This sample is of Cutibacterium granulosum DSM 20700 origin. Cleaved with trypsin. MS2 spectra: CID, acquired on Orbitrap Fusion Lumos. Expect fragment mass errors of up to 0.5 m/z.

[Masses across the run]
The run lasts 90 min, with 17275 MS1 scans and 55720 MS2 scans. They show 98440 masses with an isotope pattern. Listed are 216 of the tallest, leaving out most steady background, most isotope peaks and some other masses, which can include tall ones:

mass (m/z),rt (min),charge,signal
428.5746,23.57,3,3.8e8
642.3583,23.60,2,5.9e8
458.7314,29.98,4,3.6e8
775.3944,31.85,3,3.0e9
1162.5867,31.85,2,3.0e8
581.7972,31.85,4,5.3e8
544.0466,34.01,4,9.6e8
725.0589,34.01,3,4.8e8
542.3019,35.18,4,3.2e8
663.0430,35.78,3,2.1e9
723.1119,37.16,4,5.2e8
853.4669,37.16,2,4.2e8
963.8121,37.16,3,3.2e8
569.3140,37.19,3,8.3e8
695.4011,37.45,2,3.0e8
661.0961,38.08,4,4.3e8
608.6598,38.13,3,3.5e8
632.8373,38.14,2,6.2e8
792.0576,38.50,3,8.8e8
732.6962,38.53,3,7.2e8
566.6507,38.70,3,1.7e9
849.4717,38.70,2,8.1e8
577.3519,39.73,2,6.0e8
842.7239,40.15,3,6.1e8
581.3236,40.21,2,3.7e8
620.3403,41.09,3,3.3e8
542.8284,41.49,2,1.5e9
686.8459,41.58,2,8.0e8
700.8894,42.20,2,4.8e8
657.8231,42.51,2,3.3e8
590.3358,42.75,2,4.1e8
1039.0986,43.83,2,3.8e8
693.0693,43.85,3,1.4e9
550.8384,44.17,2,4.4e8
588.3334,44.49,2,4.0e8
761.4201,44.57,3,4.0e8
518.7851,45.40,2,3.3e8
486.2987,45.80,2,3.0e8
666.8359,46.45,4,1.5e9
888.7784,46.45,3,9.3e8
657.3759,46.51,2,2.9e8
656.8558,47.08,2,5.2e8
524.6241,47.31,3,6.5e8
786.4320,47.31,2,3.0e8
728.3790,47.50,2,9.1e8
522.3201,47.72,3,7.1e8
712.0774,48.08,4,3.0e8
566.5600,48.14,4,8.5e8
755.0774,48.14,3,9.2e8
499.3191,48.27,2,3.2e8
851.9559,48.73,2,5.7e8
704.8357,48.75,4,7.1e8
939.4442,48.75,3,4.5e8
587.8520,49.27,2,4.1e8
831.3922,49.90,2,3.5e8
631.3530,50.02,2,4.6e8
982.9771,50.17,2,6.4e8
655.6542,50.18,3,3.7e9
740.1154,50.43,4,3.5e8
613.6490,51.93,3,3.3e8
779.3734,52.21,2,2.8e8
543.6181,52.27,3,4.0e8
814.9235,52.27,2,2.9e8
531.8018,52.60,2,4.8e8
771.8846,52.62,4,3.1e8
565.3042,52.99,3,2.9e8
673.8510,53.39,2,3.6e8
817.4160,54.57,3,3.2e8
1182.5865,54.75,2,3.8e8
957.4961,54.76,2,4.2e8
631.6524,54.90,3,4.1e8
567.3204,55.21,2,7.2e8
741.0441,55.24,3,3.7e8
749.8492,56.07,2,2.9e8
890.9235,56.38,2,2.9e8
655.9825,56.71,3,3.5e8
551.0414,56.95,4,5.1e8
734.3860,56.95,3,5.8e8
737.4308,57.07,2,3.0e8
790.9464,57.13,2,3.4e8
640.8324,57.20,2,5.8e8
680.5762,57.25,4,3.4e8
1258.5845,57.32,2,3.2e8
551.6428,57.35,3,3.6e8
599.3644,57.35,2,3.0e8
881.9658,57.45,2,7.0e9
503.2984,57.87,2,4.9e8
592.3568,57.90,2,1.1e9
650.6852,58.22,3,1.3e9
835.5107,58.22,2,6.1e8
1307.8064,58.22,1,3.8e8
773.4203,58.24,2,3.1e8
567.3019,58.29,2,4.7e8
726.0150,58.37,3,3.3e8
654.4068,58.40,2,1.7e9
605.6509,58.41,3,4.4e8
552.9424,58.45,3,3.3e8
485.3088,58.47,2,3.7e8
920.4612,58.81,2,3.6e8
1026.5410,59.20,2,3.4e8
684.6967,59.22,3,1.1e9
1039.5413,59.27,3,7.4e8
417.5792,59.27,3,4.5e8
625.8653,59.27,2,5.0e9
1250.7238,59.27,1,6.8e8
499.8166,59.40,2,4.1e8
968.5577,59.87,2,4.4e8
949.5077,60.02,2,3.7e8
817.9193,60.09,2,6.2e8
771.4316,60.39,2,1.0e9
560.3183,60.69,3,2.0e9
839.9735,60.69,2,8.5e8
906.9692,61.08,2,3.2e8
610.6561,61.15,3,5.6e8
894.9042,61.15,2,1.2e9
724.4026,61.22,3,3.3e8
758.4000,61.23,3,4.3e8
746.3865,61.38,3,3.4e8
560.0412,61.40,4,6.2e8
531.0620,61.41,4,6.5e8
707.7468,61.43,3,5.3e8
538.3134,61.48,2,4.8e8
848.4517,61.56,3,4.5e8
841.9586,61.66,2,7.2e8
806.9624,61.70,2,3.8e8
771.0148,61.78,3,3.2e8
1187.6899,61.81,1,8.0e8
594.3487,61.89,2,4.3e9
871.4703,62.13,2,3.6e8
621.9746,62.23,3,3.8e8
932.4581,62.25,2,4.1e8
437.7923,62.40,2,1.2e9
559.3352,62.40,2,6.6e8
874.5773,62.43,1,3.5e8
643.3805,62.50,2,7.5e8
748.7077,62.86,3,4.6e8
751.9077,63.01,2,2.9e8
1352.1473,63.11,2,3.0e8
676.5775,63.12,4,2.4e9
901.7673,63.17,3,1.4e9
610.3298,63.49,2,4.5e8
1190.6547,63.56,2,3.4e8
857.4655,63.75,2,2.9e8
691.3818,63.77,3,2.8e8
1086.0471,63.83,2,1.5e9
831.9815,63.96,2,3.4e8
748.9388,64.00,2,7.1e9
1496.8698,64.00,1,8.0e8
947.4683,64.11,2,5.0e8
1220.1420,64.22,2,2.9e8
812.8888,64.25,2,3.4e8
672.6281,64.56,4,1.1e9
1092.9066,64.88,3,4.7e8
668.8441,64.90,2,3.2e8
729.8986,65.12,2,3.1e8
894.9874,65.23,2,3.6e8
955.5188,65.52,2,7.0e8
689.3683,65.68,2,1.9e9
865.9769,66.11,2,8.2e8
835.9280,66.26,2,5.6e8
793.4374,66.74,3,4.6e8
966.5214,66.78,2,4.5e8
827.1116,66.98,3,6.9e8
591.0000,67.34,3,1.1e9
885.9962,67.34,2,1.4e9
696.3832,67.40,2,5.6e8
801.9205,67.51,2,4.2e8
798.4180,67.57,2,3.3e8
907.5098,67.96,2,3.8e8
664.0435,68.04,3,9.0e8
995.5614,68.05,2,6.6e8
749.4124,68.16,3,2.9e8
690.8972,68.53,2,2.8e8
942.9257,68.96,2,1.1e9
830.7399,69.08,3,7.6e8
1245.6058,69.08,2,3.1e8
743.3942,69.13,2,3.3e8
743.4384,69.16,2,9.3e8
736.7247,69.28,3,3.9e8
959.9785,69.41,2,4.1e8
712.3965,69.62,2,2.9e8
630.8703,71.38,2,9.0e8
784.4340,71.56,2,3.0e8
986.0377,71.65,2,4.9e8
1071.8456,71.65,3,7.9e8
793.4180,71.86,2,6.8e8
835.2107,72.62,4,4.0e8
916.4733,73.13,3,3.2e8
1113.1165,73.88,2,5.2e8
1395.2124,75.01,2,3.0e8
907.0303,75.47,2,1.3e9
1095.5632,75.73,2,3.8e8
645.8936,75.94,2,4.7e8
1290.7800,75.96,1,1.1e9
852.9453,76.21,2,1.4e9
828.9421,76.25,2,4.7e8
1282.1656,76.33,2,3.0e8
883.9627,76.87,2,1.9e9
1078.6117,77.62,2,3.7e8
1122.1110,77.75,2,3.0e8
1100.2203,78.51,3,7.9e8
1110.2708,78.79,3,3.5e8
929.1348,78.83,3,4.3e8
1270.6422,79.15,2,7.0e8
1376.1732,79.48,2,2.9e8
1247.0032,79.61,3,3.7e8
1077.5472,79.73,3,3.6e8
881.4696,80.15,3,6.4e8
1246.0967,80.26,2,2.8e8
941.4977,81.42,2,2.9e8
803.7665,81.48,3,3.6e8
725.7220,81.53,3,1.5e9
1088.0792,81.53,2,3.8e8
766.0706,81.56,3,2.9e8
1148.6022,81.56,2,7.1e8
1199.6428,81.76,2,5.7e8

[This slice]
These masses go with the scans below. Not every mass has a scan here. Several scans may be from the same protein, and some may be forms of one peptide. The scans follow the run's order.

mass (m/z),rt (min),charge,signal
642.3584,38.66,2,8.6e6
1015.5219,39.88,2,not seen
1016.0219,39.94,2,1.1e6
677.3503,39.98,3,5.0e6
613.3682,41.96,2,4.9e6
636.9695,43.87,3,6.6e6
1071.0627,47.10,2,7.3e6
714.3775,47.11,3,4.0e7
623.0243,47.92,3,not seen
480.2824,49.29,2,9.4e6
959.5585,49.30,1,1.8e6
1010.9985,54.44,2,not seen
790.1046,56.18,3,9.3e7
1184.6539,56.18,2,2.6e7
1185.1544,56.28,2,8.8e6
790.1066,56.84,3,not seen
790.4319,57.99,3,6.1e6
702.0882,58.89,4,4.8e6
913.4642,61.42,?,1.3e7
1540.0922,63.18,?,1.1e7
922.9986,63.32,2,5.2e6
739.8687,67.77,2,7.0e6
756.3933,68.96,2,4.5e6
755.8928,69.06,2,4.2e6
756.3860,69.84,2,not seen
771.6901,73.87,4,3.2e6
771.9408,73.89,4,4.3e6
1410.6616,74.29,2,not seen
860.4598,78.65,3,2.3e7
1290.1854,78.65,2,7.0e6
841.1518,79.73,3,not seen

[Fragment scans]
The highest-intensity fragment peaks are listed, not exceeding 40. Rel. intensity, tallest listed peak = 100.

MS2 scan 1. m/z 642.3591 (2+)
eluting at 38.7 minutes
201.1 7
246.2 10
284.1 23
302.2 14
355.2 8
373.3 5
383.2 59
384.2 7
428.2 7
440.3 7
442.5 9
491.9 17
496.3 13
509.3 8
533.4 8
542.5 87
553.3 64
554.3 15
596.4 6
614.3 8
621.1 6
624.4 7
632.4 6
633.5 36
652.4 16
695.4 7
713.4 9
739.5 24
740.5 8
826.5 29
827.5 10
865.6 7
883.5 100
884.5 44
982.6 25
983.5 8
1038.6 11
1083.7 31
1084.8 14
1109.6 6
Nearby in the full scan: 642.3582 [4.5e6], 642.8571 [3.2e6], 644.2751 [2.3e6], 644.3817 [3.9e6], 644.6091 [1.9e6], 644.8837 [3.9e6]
Peak labels: nothing assigned
Match: none found

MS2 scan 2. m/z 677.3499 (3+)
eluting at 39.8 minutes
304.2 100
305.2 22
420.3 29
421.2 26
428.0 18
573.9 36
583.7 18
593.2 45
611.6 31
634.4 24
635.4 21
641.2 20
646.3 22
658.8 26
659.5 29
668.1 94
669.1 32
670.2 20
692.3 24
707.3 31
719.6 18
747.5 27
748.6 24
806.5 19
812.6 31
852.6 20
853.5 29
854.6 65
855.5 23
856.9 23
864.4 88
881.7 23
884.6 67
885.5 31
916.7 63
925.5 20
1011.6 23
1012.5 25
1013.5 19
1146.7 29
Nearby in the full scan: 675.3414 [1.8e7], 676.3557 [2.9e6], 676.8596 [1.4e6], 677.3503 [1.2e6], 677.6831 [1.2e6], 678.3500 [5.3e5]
Peak labels: [(304.2, "y(2)"), (593.2, "y(5)"), (692.3, "y(6)"), (1146.7, "y(10)"), (573.9, "y(10)(2+)"), (812.6, "y(14)(2+)"), (916.7, "y(16)(2+)"), (611.6, "y(16)(3+)"), (634.4, "b(6)"), (747.5, "b(7)"), (884.6, "b(8)"), (719.6, "b(13)(2+)"), (806.5, "b(15)(2+)"), (864.4, "b(16)(2+)"), (885.5, "b(8) M+1")]
Match: VVAHNLLHPEDLVSSDER - almost certain
Protein: Mycothione reductase (L860_00515, A0A9X5LVM2)

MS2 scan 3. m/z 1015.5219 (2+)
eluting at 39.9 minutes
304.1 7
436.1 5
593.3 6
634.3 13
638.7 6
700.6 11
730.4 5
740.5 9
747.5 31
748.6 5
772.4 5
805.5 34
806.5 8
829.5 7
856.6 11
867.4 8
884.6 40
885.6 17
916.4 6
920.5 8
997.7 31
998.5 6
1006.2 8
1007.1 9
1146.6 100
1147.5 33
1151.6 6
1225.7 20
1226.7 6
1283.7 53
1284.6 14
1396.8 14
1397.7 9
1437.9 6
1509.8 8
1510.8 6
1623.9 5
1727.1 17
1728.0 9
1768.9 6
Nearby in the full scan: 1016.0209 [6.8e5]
Same neutral mass as scan 2, in a different charge state and at about the same time. Recurring here: scan 2's b(6), b(7), b(8), y(2), y(5), y(10) and y(16)(2+).
Peak labels: [(304.1, "y(2)"), (593.3, "y(5)"), (805.5, "y(7)"), (920.5, "y(8)"), (1146.6, "y(10)"), (1283.7, "y(11)"), (1396.8, "y(12)"), (1509.8, "y(13)"), (1623.9, "y(14)"), (916.4, "y(16)(2+)"), (634.3, "b(6)"), (747.5, "b(7)"), (884.6, "b(8)"), (1225.7, "b(11)"), (1437.9, "b(13)"), (1727.1, "b(16)"), (730.4, "b(7)-NH3"), (867.4, "b(8)-NH3"), (856.6, "a(8)"), (748.6, "b(7) M+1"), (806.5, "y(7) M+1"), (885.6, "b(8) M+1"), (1147.5, "y(10) M+1"), (1226.7, "b(11) M+1"), (1284.6, "y(11) M+1"), (1397.7, "y(12) M+1"), (1510.8, "y(13) M+1"), (1728.0, "b(16) M+1")]
Match: VVAHNLLHPEDLVSSDER - almost certain
Protein: Mycothione reductase (L860_00515, A0A9X5LVM2)

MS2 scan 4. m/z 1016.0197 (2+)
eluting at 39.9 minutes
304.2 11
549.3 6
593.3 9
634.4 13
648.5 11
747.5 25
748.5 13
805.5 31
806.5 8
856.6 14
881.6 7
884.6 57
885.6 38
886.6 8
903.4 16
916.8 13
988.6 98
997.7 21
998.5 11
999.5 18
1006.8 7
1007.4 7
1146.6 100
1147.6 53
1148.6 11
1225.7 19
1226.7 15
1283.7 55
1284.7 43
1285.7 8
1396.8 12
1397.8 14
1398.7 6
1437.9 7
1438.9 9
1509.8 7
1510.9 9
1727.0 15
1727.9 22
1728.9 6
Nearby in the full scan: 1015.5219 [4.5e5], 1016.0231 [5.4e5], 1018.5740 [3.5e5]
Peak labels: [(304.2, "y(2)"), (593.3, "y(5)"), (805.5, "y(7)"), (1146.6, "y(10)"), (1283.7, "y(11)"), (1396.8, "y(12)"), (1509.8, "y(13)"), (916.8, "y(16)(2+)"), (634.4, "b(6)"), (747.5, "b(7)"), (884.6, "b(8)"), (1225.7, "b(11)"), (1437.9, "b(13)"), (1727.0, "b(16)"), (903.4, "y(8)-NH3"), (856.6, "a(8)"), (1006.8, "parent-H2O(2+)"), (748.5, "b(7) M+1"), (806.5, "y(7) M+1"), (885.6, "b(8) M+1"), (1147.6, "y(10) M+1"), (1226.7, "b(11) M+1"), (1284.7, "y(11) M+1")]
Match: VVAHNLLHPEDLVSSDER isolated at M+1 - almost certain
Protein: Mycothione reductase (L860_00515, A0A9X5LVM2)

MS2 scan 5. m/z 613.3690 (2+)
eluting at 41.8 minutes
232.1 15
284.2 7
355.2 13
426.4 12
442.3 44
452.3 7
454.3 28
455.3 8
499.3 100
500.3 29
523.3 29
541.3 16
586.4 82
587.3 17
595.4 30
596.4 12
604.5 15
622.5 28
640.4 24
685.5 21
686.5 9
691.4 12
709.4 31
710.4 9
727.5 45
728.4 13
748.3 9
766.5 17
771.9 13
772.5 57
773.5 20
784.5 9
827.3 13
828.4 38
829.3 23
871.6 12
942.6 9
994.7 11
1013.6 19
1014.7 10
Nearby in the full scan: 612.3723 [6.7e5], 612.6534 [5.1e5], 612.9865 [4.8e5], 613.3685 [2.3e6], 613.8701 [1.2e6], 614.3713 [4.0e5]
Peak labels: [(232.1, "y(2)"), (442.3, "y(4)"), (499.3, "y(5)"), (586.4, "y(6)"), (685.5, "y(7)"), (772.5, "y(8)"), (871.6, "y(9)"), (942.6, "y(10)"), (1013.6, "y(11)"), (284.2, "b(3)"), (355.2, "b(4)"), (454.3, "b(5)"), (541.3, "b(6)"), (640.4, "b(7)"), (727.5, "b(8)"), (784.5, "b(9)"), (994.7, "b(11)"), (523.3, "b(6)-H2O"), (622.5, "b(7)-H2O"), (709.4, "b(8)-H2O"), (766.5, "b(9)-H2O"), (426.4, "a(5)"), (604.5, "parent-H2O(2+)"), (455.3, "b(5) M+1"), (500.3, "y(5) M+1"), (587.3, "y(6) M+1"), (686.5, "y(7) M+1"), (710.4, "b(8)-H2O M+1"), (728.4, "b(8) M+1"), (773.5, "y(8) M+1"), (1014.7, "y(11) M+1")]
Match: VIAAVSVSGPIGR - almost certain
Protein: IclR family transcriptional regulator (H641_02409, U1FDU8)

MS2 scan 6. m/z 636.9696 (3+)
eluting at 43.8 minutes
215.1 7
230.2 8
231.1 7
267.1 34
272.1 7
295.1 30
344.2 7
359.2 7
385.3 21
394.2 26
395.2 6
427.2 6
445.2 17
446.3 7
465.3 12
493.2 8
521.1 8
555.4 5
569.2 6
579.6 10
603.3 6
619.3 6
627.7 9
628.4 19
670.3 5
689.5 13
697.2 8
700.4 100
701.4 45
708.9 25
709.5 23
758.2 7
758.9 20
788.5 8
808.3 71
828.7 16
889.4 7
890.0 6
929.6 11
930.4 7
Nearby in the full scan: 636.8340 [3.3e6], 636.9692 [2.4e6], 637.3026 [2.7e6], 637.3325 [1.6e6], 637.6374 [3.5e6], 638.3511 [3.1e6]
Peak labels: [(708.9, "y(13)(2+)"), (758.2, "y(14)(2+)"), (808.3, "y(15)(2+)"), (889.4, "y(16)(2+)"), (295.1, "b(2)"), (394.2, "b(3)"), (493.2, "b(4)"), (267.1, "a(2)"), (465.3, "a(4)"), (395.2, "b(3) M+1")]
Match: MYVVPAEFASSTDQAHR - more likely than not
Protein: Mycothione reductase (L860_00515, A0A9X5LVM2), if the peptide is right

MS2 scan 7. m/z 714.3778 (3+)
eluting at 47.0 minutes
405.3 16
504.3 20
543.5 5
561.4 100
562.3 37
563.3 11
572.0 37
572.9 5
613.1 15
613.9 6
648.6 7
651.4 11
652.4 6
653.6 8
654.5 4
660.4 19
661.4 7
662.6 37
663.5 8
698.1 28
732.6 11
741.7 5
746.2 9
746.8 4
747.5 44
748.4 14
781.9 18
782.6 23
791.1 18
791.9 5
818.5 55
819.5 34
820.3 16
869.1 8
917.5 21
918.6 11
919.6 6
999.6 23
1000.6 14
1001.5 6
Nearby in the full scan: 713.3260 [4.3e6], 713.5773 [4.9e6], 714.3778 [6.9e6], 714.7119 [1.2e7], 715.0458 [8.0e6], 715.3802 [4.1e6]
Peak labels: [(405.3, "y(3)"), (504.3, "y(4)"), (561.4, "y(5)"), (660.4, "y(6)"), (747.5, "y(7)"), (818.5, "y(8)"), (917.5, "y(9)"), (572.0, "y(11)(2+)"), (746.2, "y(14)(2+)"), (651.4, "b(6)"), (999.6, "b(9)"), (613.1, "b(11)(2+)"), (662.6, "b(12)(2+)"), (698.1, "b(13)(2+)"), (741.7, "b(14)(2+)"), (791.1, "b(15)(2+)"), (869.1, "b(17)(2+)"), (653.6, "b(12)-H2O(2+)"), (732.6, "b(14)-H2O(2+)"), (781.9, "b(15)-H2O(2+)"), (562.3, "y(5) M+1"), (661.4, "y(6) M+1"), (748.4, "y(7) M+1"), (918.6, "y(9) M+1"), (1000.6, "b(9) M+1")]
Match: FVPHAVFSNPQVASVGVTER - almost certain
Protein: Mycothione reductase (L860_00515, A0A9X5LVM2)

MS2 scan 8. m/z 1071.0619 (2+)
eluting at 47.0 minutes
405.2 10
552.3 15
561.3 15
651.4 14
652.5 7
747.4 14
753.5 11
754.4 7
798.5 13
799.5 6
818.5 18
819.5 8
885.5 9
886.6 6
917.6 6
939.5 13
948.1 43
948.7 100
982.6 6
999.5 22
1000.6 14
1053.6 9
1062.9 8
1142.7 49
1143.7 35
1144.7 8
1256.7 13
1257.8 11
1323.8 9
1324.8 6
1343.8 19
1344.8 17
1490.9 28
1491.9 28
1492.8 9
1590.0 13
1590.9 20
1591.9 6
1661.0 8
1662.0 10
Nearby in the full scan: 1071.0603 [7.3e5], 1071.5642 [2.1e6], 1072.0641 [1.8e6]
Same neutral mass as scan 7, in a different charge state and at about the same time. The peaks in common include scan 7's b(6), b(9), y(3), y(5), y(7), y(8) and y(9).
Peak labels: [(405.2, "y(3)"), (561.3, "y(5)"), (747.4, "y(7)"), (818.5, "y(8)"), (917.6, "y(9)"), (1142.7, "y(11)"), (1256.7, "y(12)"), (1343.8, "y(13)"), (1490.9, "y(14)"), (1590.0, "y(15)"), (1661.0, "y(16)"), (948.1, "y(18)(2+)"), (552.3, "b(5)"), (651.4, "b(6)"), (798.5, "b(7)"), (885.5, "b(8)"), (999.5, "b(9)"), (1323.8, "b(12)"), (982.6, "b(9)-NH3"), (1062.9, "parent-NH3(2+)"), (652.5, "b(6) M+1"), (799.5, "b(7) M+1"), (819.5, "y(8) M+1"), (886.6, "b(8) M+1"), (1000.6, "b(9) M+1"), (1143.7, "y(11) M+1"), (1257.8, "y(12) M+1"), (1324.8, "b(12) M+1"), (1344.8, "y(13) M+1"), (1491.9, "y(14) M+1"), (1662.0, "y(16) M+1")]
Match: FVPHAVFSNPQVASVGVTER - almost certain
Protein: Mycothione reductase (L860_00515, A0A9X5LVM2)

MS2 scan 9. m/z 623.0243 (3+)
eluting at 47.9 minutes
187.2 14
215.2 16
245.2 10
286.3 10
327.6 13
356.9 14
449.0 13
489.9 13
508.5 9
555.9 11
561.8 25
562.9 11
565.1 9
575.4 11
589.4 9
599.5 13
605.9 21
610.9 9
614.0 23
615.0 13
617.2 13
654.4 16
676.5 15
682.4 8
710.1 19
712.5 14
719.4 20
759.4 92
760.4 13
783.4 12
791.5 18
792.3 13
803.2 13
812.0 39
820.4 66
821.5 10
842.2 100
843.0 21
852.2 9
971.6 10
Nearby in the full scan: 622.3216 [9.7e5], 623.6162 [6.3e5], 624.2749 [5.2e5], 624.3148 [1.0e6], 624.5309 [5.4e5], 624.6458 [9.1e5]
Peak labels: [(575.4, "y(5)"), (712.5, "y(6)"), (356.9, "y(6)(2+)"), (783.4, "y(7)"), (449.0, "y(8)(2+)"), (791.5, "y(14)(2+)"), (842.2, "y(15)(2+)"), (561.8, "y(15)(3+)"), (599.5, "y(16)(3+)"), (286.3, "b(3)"), (971.6, "b(9)"), (617.2, "parent-H2O(3+)")]
Match: ALTTDIKVELAHVETVK - almost certain
Protein: Probable cell division protein WhiA (whiA, U1FAL3)

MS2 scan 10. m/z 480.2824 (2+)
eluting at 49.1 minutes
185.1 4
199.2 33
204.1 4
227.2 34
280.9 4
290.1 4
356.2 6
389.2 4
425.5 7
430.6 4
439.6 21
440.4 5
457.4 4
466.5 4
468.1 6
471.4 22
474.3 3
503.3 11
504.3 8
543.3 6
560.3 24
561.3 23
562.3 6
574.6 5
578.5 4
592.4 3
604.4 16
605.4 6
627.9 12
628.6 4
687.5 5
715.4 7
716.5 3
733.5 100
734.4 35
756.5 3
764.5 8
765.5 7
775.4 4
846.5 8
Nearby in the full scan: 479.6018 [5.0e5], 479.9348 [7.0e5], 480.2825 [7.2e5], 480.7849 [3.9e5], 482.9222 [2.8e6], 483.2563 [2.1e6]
Peak labels: [(204.1, "y(2)"), (503.3, "y(4)"), (604.4, "y(5)"), (733.5, "y(6)"), (846.5, "y(7)"), (227.2, "b(2)"), (356.2, "b(3)"), (457.4, "b(4)"), (756.5, "b(6)"), (715.4, "y(6)-H2O"), (199.2, "a(2)"), (471.4, "parent-H2O(2+)"), (605.4, "y(5) M+1"), (734.4, "y(6) M+1")]
Match: LLETWIGK - almost certain
Protein: Hydrolase, alpha/beta fold family protein (H641_07697, U1F9M1)

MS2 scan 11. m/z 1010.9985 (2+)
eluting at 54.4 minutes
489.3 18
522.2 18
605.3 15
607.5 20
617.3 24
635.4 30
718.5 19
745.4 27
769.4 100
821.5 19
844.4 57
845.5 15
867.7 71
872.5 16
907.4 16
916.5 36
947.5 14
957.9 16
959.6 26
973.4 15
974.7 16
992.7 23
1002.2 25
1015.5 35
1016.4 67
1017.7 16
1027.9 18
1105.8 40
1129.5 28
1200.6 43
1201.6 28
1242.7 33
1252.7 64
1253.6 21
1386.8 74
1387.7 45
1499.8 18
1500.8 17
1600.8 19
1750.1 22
Peak labels: [(745.4, "y(5)"), (844.4, "y(6)"), (959.6, "y(7)"), (1016.4, "y(8)"), (1129.5, "y(9)"), (1200.6, "y(10)"), (1386.8, "y(11)"), (1499.8, "y(12)"), (867.7, "y(14)(2+)"), (522.2, "b(5)"), (635.4, "b(6)"), (821.5, "b(7)"), (617.3, "b(6)-H2O"), (607.5, "a(6)"), (1002.2, "parent-H2O(2+)"), (845.5, "y(6) M+1"), (1201.6, "y(10) M+1"), (1387.7, "y(11) M+1"), (1500.8, "y(12) M+1")]
Match: TSVPHIWALGDVC(cam)SHWR - almost certain
Protein: Mycothione reductase (L860_00515, A0A9X5LVM2)

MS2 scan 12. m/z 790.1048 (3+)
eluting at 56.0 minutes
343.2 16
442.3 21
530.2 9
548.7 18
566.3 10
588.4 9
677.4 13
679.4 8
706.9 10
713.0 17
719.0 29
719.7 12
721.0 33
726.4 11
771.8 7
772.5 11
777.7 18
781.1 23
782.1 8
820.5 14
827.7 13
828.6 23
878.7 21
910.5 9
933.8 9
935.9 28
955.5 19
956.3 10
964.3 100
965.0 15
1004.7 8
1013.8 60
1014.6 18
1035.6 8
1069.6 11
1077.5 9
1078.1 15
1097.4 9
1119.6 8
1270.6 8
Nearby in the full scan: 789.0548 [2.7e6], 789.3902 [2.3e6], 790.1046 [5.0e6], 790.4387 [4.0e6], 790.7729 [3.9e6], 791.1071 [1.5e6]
Peak labels: [(677.4, "y(13)(2+)"), (721.0, "y(14)(2+)"), (777.7, "y(15)(2+)"), (878.7, "y(17)(2+)"), (935.9, "y(18)(2+)"), (964.3, "y(19)(2+)"), (1013.8, "y(20)(2+)"), (1077.5, "y(21)(2+)"), (719.0, "y(21)(3+)"), (343.2, "b(3)"), (442.3, "b(4)"), (771.8, "b(15)(2+)"), (1097.4, "b(22)(2+)"), (1004.7, "y(20)-H2O(2+)"), (910.5, "b(9)-H2O")]
Match: TLQVGNTTISADQIVLAAGSRPR - highly likely
Protein: Mycothione reductase (L860_00515, A0A9X5LVM2)

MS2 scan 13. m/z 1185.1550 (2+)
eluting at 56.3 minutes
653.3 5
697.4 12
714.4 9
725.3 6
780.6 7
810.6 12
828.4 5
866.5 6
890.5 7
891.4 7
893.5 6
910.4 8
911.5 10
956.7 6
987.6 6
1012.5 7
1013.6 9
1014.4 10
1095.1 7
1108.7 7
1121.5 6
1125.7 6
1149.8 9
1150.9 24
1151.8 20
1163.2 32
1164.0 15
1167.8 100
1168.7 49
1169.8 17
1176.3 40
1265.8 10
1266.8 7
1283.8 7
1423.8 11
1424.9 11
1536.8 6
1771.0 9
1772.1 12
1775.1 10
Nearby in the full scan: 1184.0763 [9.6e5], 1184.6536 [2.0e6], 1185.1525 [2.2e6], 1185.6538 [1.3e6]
Peak labels: [(1167.8, "y(11)"), (1013.6, "y(20)(2+)"), (810.6, "y(8)-NH3"), (1149.8, "y(11)-H2O"), (1150.9, "y(11)-NH3"), (1265.8, "y(12)-NH3"), (1423.8, "y(14)-NH3"), (1536.8, "y(15)-NH3"), (697.4, "b(7)-NH3"), (910.4, "b(9)-H2O"), (911.5, "b(9)-NH3"), (987.6, "a(10)"), (714.4, "b(7) or y(7)"), (1151.8, "y(11)-NH3 M+1"), (1168.7, "y(11) M+1"), (1266.8, "y(12)-NH3 M+1")]
Match: TLQVGNTTISADQIVLAAGSRPR isolated at M+1 - about even
Protein: Mycothione reductase (L860_00515, A0A9X5LVM2), if the peptide is right

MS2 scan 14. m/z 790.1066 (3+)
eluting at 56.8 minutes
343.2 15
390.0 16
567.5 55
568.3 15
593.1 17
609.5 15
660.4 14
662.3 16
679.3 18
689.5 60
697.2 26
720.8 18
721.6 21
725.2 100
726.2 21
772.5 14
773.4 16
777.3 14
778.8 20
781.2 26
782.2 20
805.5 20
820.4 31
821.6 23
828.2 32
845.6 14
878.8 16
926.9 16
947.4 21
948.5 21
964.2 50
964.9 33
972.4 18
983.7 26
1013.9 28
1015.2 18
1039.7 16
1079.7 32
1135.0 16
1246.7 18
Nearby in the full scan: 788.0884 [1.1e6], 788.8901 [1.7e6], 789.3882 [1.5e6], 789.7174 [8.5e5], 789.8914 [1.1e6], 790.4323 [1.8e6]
Same precursor as scan 12. Recurring here: scan 12's b(3), y(14)(2+), y(15)(2+), y(17)(2+), y(19)(2+) and y(20)(2+).
Peak labels: [(1039.7, "y(10)"), (390.0, "y(11)(3+)"), (720.8, "y(14)(2+)"), (777.3, "y(15)(2+)"), (878.8, "y(17)(2+)"), (964.2, "y(19)(2+)"), (1013.9, "y(20)(2+)"), (343.2, "b(3)"), (828.2, "y(16)(2+) or b(16)(2+)")]
Match: TLQVGNTTISADQIVLAAGSRPR - highly likely
Protein: Mycothione reductase (L860_00515, A0A9X5LVM2)

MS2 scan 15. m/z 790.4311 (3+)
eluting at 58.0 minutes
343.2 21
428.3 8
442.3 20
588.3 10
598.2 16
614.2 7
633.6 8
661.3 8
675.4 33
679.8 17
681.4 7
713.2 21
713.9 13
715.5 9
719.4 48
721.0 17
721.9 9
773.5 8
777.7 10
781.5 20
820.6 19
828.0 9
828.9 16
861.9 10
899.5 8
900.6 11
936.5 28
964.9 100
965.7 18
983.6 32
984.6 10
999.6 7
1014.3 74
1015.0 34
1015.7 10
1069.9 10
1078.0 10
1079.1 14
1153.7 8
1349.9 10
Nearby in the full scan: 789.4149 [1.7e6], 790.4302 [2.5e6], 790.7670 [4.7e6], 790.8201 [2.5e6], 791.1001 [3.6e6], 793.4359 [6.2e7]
Peak labels: [(428.3, "y(3)"), (721.0, "y(14)(2+)"), (777.7, "y(15)(2+)"), (828.0, "y(16)(2+)"), (936.5, "y(18)(2+)"), (964.9, "y(19)(2+)"), (1014.3, "y(20)(2+)"), (1078.0, "y(21)(2+)"), (719.4, "y(21)(3+)"), (343.2, "b(3)"), (442.3, "b(4)"), (614.2, "b(6)"), (715.5, "b(7)"), (828.9, "b(16)(2+)"), (899.5, "b(18)(2+)"), (999.6, "b(10)-NH3")]
Match: TLQVGN(deam)TTISADQIVLAAGSRPR - less likely / TLQVGNTTISADQ(deam)IVLAAGSRPR - less likely
Same sequence; the site is what is uncertain.
Protein: Mycothione reductase (L860_00515, A0A9X5LVM2), if the peptide is right

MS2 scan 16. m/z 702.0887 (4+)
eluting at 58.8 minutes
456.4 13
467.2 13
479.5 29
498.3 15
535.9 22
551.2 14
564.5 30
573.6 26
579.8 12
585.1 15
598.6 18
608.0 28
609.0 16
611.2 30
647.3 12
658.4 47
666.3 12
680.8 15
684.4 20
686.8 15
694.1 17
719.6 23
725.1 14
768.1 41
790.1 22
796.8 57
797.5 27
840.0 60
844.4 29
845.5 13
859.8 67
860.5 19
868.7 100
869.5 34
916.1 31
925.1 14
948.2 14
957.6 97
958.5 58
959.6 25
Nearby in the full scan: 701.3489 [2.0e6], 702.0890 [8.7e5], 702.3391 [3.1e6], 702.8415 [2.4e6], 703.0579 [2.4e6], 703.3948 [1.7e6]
Peak labels: [(768.1, "y(14)(2+)"), (796.8, "y(15)(2+)"), (840.0, "y(16)(2+)"), (868.7, "y(17)(2+)"), (925.1, "y(18)(2+)"), (844.4, "b(7)"), (957.6, "b(8)"), (479.5, "b(8)(2+)"), (535.9, "b(9)(2+)"), (564.5, "b(10)(2+)"), (608.0, "b(11)(2+)"), (647.3, "y(5)-NH3"), (845.5, "b(7) M+1"), (958.5, "b(8) M+1")]
Match: MEHFDIAIIGSGSGNTIPGDEFADRR - about even
Protein: Mycothione reductase (L860_00515, A0A9X5LVM2), if the peptide is right

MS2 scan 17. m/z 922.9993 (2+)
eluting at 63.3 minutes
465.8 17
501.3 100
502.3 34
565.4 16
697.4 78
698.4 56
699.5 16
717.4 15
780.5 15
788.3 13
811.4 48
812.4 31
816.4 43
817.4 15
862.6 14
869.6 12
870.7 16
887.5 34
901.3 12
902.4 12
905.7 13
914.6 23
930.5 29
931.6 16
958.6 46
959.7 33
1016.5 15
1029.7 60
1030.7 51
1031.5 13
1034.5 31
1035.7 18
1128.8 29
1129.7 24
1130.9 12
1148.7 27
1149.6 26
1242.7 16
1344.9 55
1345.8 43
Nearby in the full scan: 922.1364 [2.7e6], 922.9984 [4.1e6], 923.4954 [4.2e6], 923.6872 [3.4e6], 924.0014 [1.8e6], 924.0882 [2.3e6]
Peak labels: [(501.3, "y(5)"), (697.4, "y(7)"), (811.4, "y(8)"), (958.6, "y(9)"), (1029.7, "y(10)"), (1128.8, "y(11)"), (717.4, "b(8)"), (816.4, "b(9)"), (887.5, "b(10)"), (1034.5, "b(11)"), (1148.7, "b(12)"), (1344.9, "b(14)"), (869.6, "b(10)-H2O"), (1016.5, "b(11)-H2O"), (502.3, "y(5) M+1"), (812.4, "y(8) M+1"), (817.4, "b(9) M+1"), (959.7, "y(9) M+1"), (1035.7, "b(11) M+1"), (1129.7, "y(11) M+1"), (1345.8, "b(14) M+1")]
Match: ASSSSALLVAFNPVPTAGR - highly likely
Protein: Uncharacterized protein (L860_09535, A0A9X5LSN4)

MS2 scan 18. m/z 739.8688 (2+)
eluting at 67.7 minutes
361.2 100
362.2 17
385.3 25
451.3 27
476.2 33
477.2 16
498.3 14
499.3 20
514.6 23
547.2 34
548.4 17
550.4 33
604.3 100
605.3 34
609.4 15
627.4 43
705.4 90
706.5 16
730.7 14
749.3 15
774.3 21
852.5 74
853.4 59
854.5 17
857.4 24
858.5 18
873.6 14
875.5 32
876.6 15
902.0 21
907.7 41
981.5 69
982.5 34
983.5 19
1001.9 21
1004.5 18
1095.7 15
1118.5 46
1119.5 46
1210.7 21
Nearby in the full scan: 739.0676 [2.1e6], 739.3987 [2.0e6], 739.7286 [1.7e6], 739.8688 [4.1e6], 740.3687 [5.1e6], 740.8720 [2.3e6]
Peak labels: [(361.2, "y(2)"), (476.2, "y(3)"), (547.2, "y(4)"), (604.3, "y(5)"), (705.4, "y(6)"), (852.5, "y(7)"), (981.5, "y(8)"), (385.3, "b(4)"), (498.3, "b(5)"), (627.4, "b(6)"), (774.3, "b(7)"), (875.5, "b(8)"), (1118.5, "b(11)"), (609.4, "b(6)-H2O"), (857.4, "b(8)-H2O"), (730.7, "parent-H2O(2+)"), (362.2, "y(2) M+1"), (605.3, "y(5) M+1"), (706.5, "y(6) M+1"), (876.6, "b(8) M+1"), (982.5, "y(8) M+1")]
Match: LGVDLEFTGADWR - almost certain
Protein: Mycothione reductase (L860_00515, A0A9X5LVM2)

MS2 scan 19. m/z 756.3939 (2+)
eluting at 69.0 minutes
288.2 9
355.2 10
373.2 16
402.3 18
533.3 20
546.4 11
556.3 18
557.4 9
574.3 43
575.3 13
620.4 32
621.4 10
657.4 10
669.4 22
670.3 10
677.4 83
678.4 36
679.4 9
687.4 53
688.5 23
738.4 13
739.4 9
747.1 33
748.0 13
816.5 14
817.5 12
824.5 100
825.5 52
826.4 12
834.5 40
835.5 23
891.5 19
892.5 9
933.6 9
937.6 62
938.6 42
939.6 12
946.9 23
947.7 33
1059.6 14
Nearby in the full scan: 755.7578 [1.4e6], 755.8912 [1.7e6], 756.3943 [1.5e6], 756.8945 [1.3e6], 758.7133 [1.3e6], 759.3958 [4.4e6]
Peak labels: [(288.2, "y(2)"), (402.3, "y(3)"), (533.3, "y(4)"), (620.4, "y(5)"), (677.4, "y(6)"), (824.5, "y(7)"), (937.6, "y(8)"), (574.3, "b(5)"), (687.4, "b(6)"), (834.5, "b(7)"), (891.5, "b(8)"), (556.3, "b(5)-H2O"), (669.4, "b(6)-H2O"), (816.5, "b(7)-H2O"), (546.4, "a(5)"), (747.1, "parent-H2O(2+)"), (575.3, "b(5) M+1"), (621.4, "y(5) M+1"), (670.3, "b(6)-H2O M+1"), (678.4, "y(6) M+1"), (688.5, "b(6) M+1"), (825.5, "y(7) M+1"), (835.5, "b(7) M+1"), (892.5, "b(8) M+1"), (938.6, "y(8) M+1")]
Match: VMETLIFGSMNLR isolated at M+1 - almost certain
Protein: Hydrolase, alpha/beta fold family protein (H641_07697, U1F9M1)

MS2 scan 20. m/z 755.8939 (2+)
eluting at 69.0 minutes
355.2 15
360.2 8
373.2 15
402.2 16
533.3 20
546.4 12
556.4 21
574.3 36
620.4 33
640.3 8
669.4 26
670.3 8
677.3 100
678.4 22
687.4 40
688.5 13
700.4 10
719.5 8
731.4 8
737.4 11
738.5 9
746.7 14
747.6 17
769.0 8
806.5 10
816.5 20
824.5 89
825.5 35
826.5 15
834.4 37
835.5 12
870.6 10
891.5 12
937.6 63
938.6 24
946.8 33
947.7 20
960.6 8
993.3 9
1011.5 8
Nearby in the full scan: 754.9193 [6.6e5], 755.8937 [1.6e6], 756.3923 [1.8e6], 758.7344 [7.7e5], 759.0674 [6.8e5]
Peak labels: [(402.2, "y(3)"), (533.3, "y(4)"), (620.4, "y(5)"), (677.3, "y(6)"), (824.5, "y(7)"), (937.6, "y(8)"), (360.2, "b(3)"), (574.3, "b(5)"), (687.4, "b(6)"), (834.4, "b(7)"), (891.5, "b(8)"), (556.4, "b(5)-H2O"), (669.4, "b(6)-H2O"), (816.5, "b(7)-H2O"), (960.6, "b(9)-H2O"), (546.4, "a(5)"), (806.5, "a(7) or y(7)-H2O"), (670.3, "b(6)-H2O M+1"), (678.4, "y(6) M+1"), (688.5, "b(6) M+1"), (825.5, "y(7) M+1"), (835.5, "b(7) M+1"), (938.6, "y(8) M+1")]
Match: VMETLIFGSMNLR - almost certain
Protein: Hydrolase, alpha/beta fold family protein (H641_07697, U1F9M1)

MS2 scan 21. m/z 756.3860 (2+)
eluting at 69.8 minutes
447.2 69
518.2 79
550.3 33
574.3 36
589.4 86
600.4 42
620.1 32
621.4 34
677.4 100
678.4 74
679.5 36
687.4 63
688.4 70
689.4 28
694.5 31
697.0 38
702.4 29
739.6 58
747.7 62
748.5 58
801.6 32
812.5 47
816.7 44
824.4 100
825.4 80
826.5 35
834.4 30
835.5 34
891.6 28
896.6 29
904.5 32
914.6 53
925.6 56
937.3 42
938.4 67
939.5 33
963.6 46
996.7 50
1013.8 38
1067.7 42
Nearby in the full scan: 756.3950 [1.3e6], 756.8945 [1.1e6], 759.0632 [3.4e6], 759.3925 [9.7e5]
Compared with scan 20, the neutral mass is about 0.98 Da heavier. Recurring here: scan 20's b(5), b(6), b(7) and b(8).
Peak labels: [(621.4, "y(5)"), (678.4, "y(6)"), (825.4, "y(7)"), (938.4, "y(8)"), (574.3, "b(5)"), (687.4, "b(6)"), (834.4, "b(7)"), (891.6, "b(8)"), (747.7, "parent-H2O(2+)"), (679.5, "y(6) M+1"), (826.5, "y(7) M+1"), (939.5, "y(8) M+1")]
Match: VMETLIFGSMN(deam)LR - about even
Protein: Hydrolase, alpha/beta fold family protein (H641_07697, U1F9M1), if the peptide is right

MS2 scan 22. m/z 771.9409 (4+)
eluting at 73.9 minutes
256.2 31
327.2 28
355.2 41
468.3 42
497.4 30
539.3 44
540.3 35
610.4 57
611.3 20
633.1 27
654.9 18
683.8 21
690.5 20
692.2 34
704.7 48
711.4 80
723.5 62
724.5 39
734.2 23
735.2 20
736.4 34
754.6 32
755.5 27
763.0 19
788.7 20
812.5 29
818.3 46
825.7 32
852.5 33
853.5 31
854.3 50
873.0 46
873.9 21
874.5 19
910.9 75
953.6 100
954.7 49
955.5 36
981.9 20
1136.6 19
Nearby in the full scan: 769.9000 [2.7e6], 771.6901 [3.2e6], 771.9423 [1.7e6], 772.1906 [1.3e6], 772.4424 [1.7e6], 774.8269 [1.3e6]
Peak labels: [(654.9, "y(12)(2+)"), (704.7, "y(13)(2+)"), (818.3, "y(15)(2+)"), (854.3, "y(16)(2+)"), (711.4, "y(21)(3+)"), (981.9, "y(29)(3+)"), (256.2, "b(3)"), (355.2, "b(4)"), (468.3, "b(5)"), (539.3, "b(6)"), (610.4, "b(7)"), (723.5, "b(8)"), (852.5, "b(9)"), (953.6, "b(10)"), (910.9, "y(17)(2+) or y(27)(3+)"), (611.3, "b(7) M+1"), (954.7, "b(10) M+1")]
Match: AALVLAALETGPASLAN(deam)LVQTTGLARPTAHR - about even / AALVLAALETGPASLANLVQTTGLARPTAHR isolated at M+1 - less likely / AALVLAALETGPASLANLVQ(deam)TTGLARPTAHR - less likely
Protein: IclR family transcriptional regulator (H641_02409, U1FDU8)

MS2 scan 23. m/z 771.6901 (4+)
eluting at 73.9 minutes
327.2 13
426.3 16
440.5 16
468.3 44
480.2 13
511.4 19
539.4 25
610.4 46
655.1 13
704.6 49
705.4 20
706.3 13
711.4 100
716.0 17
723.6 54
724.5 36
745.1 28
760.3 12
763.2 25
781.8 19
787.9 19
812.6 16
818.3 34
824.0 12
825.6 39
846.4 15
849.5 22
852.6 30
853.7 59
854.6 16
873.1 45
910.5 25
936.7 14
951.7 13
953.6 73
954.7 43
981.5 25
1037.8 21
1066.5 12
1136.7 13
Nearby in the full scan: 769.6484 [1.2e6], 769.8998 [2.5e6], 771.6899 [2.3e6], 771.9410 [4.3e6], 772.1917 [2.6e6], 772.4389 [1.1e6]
Peak labels: [(655.1, "y(12)(2+)"), (704.6, "y(13)(2+)"), (818.3, "y(15)(2+)"), (853.7, "y(16)(2+)"), (1037.8, "y(20)(2+)"), (1066.5, "y(21)(2+)"), (711.4, "y(21)(3+)"), (745.1, "y(22)(3+)"), (787.9, "y(23)(3+)"), (825.6, "y(24)(3+)"), (849.5, "y(25)(3+)"), (873.1, "y(26)(3+)"), (981.5, "y(29)(3+)"), (468.3, "b(5)"), (539.4, "b(6)"), (610.4, "b(7)"), (723.6, "b(8)"), (852.6, "b(9)"), (511.4, "a(6)"), (910.5, "y(17)(2+) or y(27)(3+)"), (953.6, "b(10) or y(18)(2+)")]
Match: AALVLAALETGPASLANLVQTTGLARPTAHR - highly likely
Protein: IclR family transcriptional regulator (H641_02409, U1FDU8)

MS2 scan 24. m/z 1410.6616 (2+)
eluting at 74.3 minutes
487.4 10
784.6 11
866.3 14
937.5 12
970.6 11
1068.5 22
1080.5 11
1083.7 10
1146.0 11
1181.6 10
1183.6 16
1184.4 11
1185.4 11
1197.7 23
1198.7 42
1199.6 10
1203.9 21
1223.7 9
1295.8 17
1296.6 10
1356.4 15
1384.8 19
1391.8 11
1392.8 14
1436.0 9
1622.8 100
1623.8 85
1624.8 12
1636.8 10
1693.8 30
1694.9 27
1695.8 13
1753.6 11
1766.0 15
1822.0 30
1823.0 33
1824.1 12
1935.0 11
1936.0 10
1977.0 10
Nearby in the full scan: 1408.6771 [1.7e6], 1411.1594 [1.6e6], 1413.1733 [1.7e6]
Peak labels: [(937.5, "y(9)"), (1068.5, "y(10)"), (1183.6, "y(11)"), (1622.8, "y(15)"), (1693.8, "y(16)"), (1822.0, "y(18)"), (1935.0, "y(19)"), (1203.9, "y(23)(2+)"), (1197.7, "b(11)"), (1636.8, "b(15)"), (970.6, "a(8)"), (1184.4, "y(11) M+1"), (1623.8, "y(15) M+1"), (1694.9, "y(16) M+1"), (1823.0, "y(18) M+1"), (1936.0, "y(19) M+1")]
Match: WQVPTSWLGAAPQTIDMAAMQC(cam)SGGR isolated at M+1 - highly likely
Protein: Uncharacterized protein (L860_09535, A0A9X5LSN4)

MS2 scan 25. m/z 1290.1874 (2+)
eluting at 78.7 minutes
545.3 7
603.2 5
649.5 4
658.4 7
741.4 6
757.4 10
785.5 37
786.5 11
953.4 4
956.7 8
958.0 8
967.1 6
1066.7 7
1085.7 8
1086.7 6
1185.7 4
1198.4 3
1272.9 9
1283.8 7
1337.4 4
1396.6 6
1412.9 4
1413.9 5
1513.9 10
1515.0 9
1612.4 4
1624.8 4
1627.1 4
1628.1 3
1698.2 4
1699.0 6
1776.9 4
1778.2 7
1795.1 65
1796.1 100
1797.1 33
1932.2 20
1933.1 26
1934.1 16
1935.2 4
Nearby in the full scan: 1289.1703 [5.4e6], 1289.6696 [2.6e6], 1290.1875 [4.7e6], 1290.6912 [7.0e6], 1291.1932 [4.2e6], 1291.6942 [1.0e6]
Peak labels: [(545.3, "y(5)"), (658.4, "y(6)"), (956.7, "y(9)"), (1085.7, "y(10)"), (1283.8, "y(12)"), (1412.9, "y(13)"), (1513.9, "y(14)"), (1627.1, "y(15)"), (1795.1, "y(17)"), (1932.2, "y(18)"), (785.5, "b(6)"), (953.4, "b(8)"), (1066.7, "b(9)"), (1776.9, "y(17)-H2O"), (1778.2, "y(17)-NH3"), (757.4, "a(6) or y(14)(2+)"), (786.5, "b(6) M+1"), (1086.7, "y(10) M+1"), (1515.0, "y(14) M+1"), (1628.1, "y(15) M+1"), (1933.1, "y(18) M+1")]
Match: GQYWIHPALTEVVENALLGLAER - almost certain
Protein: Mycothione reductase (L860_00515, A0A9X5LVM2)

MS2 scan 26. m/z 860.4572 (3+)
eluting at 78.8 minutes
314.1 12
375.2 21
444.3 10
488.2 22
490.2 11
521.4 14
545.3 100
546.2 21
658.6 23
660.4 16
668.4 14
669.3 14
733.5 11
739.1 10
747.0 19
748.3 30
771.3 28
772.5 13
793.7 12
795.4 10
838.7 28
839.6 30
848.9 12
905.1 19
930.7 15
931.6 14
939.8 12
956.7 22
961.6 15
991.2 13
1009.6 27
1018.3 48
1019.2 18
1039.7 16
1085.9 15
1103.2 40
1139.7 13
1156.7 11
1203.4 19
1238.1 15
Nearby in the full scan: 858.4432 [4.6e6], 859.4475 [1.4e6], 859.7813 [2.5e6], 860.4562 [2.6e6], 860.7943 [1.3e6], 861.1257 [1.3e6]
Same neutral mass as scan 25, in a different charge state and at about the same time. The peaks in common include that scan's y(5), y(6), y(9) and y(10).
Peak labels: [(375.2, "y(3)"), (488.2, "y(4)"), (545.3, "y(5)"), (658.6, "y(6)"), (771.3, "y(7)"), (956.7, "y(9)"), (1085.9, "y(10)"), (905.1, "b(16)(2+)"), (961.6, "b(17)(2+)"), (1018.3, "b(18)(2+)"), (1103.2, "b(20)(2+)"), (1203.4, "b(22)(2+)"), (1139.7, "a(10)"), (748.3, "b(13)(2+) or y(14)-H2O(2+)"), (546.2, "y(5) M+1"), (772.5, "y(7) M+1")]
Match: GQYWIHPALTEVVENALLGLAER - highly likely
Protein: Mycothione reductase (L860_00515, A0A9X5LVM2)

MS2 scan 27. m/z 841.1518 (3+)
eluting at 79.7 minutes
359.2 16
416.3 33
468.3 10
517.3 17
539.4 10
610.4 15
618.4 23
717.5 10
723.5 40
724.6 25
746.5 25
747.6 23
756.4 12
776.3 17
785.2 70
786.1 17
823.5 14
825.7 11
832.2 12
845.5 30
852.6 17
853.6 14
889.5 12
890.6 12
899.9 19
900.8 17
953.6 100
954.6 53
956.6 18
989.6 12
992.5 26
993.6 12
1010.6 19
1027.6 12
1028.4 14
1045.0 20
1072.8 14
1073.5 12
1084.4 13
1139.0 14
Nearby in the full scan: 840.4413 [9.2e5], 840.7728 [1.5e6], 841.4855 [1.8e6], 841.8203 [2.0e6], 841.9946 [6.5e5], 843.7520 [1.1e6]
Relative to scan 23, this peptide measures about 562.30 Da lighter. The peaks in common include that scan's b(5), b(6), b(7), b(8) and b(9). Moved by the same mass, divided by the ion's charge: that scan's y(20)(2+) to 756.4 (y(15)(2+) here), y(21)(2+) to 785.2 (y(16)(2+) here).
Peak labels: [(359.2, "y(3)"), (416.3, "y(4)"), (517.3, "y(5)"), (618.4, "y(6)"), (746.5, "y(7)"), (845.5, "y(8)"), (756.4, "y(15)(2+)"), (785.2, "y(16)(2+)"), (899.9, "y(18)(2+)"), (956.6, "y(19)(2+)"), (1027.6, "y(21)(2+)"), (1084.4, "y(22)(2+)"), (468.3, "b(5)"), (539.4, "b(6)"), (610.4, "b(7)"), (723.5, "b(8)"), (852.6, "b(9)"), (953.6, "b(10)"), (1010.6, "b(11)"), (1139.0, "b(24)(2+)"), (954.6, "b(10) M+1")]
Match: AALVLAALETGPASLANLVQTTGLAR - almost certain
Protein: IclR family transcriptional regulator (H641_02409, U1FDU8)

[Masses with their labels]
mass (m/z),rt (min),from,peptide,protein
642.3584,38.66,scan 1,unknown,-
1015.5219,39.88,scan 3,VVAHNLLHPEDLVSSDER,Mycothione reductase (A0A9X5LVM2)
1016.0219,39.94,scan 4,VVAHNLLHPEDLVSSDER isolated at M+1,Mycothione reductase (A0A9X5LVM2)
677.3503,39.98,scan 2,VVAHNLLHPEDLVSSDER,Mycothione reductase (A0A9X5LVM2)
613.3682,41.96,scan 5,VIAAVSVSGPIGR,IclR family transcriptional regulator (U1FDU8)
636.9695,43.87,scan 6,MYVVPAEFASSTDQAHR (uncertain),"Mycothione reductase (A0A9X5LVM2), if the peptide is right"
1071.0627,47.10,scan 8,FVPHAVFSNPQVASVGVTER,Mycothione reductase (A0A9X5LVM2)
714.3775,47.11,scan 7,FVPHAVFSNPQVASVGVTER,Mycothione reductase (A0A9X5LVM2)
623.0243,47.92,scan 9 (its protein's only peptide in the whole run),ALTTDIKVELAHVETVK,whiA (rests on one peptide)
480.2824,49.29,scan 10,LLETWIGK,"Hydrolase, alpha/beta fold family protein (U1F9M1)"
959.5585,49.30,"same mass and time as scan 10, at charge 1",LLETWIGK,"Hydrolase, alpha/beta fold family protein (U1F9M1)"
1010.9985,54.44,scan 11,TSVPHIWALGDVC(cam)SHWR,Mycothione reductase (A0A9X5LVM2)
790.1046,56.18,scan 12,TLQVGNTTISADQIVLAAGSRPR,Mycothione reductase (A0A9X5LVM2)
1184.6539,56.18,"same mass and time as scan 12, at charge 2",TLQVGNTTISADQIVLAAGSRPR,Mycothione reductase (A0A9X5LVM2)
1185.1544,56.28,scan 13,TLQVGNTTISADQIVLAAGSRPR isolated at M+1 (uncertain),"Mycothione reductase (A0A9X5LVM2), if the peptide is right"
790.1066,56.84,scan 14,TLQVGNTTISADQIVLAAGSRPR,Mycothione reductase (A0A9X5LVM2)
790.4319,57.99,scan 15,TLQVGN(deam)TTISADQIVLAAGSRPR (only a guess),"Mycothione reductase (A0A9X5LVM2), if the peptide is right"
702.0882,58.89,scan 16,MEHFDIAIIGSGSGNTIPGDEFADRR (uncertain),"Mycothione reductase (A0A9X5LVM2), if the peptide is right"
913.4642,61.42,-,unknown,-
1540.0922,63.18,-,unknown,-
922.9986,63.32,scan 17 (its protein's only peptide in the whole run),ASSSSALLVAFNPVPTAGR,Uncharacterized protein (A0A9X5LSN4) (rests on one peptide)
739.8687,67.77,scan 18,LGVDLEFTGADWR,Mycothione reductase (A0A9X5LVM2)
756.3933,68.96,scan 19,VMETLIFGSMNLR isolated at M+1,"Hydrolase, alpha/beta fold family protein (U1F9M1)"
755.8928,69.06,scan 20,VMETLIFGSMNLR,"Hydrolase, alpha/beta fold family protein (U1F9M1)"
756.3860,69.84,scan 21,VMETLIFGSMN(deam)LR (uncertain),"Hydrolase, alpha/beta fold family protein (U1F9M1), if the peptide is right"
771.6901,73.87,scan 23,AALVLAALETGPASLANLVQTTGLARPTAHR,IclR family transcriptional regulator (U1FDU8)
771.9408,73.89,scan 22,AALVLAALETGPASLAN(deam)LVQTTGLARPTAHR (modification uncertain),IclR family transcriptional regulator (U1FDU8)
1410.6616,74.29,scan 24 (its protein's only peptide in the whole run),WQVPTSWLGAAPQTIDMAAMQC(cam)SGGR isolated at M+1,Uncharacterized protein (A0A9X5LSN4) (rests on one peptide)
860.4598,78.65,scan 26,GQYWIHPALTEVVENALLGLAER,Mycothione reductase (A0A9X5LVM2)
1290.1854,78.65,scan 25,GQYWIHPALTEVVENALLGLAER,Mycothione reductase (A0A9X5LVM2)
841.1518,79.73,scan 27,AALVLAALETGPASLANLVQTTGLAR,IclR family transcriptional regulator (U1FDU8)

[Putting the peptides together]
- Scans 2, 3, 4, 7, 8, 11, 12, 14, 18, 25 and 26: 6 peptides of Mycothione reductase (L860_00515, A0A9X5LVM2). These scans cover residues 66-78, 119-141, 299-315, 326-363 and 439-461 of its 469 residues. Scans 6, 13, 15 and 16 may belong here too.
- Scans 5, 22, 23 and 27: 3 peptides of IclR family transcriptional regulator (H641_02409, U1FDU8). These scans cover residues 14-44 and 199-211 of its 240 residues.
- Scans 10, 19 and 20: 2 peptides of Hydrolase, alpha/beta fold family protein (H641_07697, U1F9M1). These scans cover residues 24-36 and 153-160 of its 167 residues. Scan 21 may belong here too.
- Scans 17 and 24: 2 peptides of Uncharacterized protein (L860_09535, A0A9X5LSN4). These scans cover residues 2-20 and 168-193 of its 205 residues.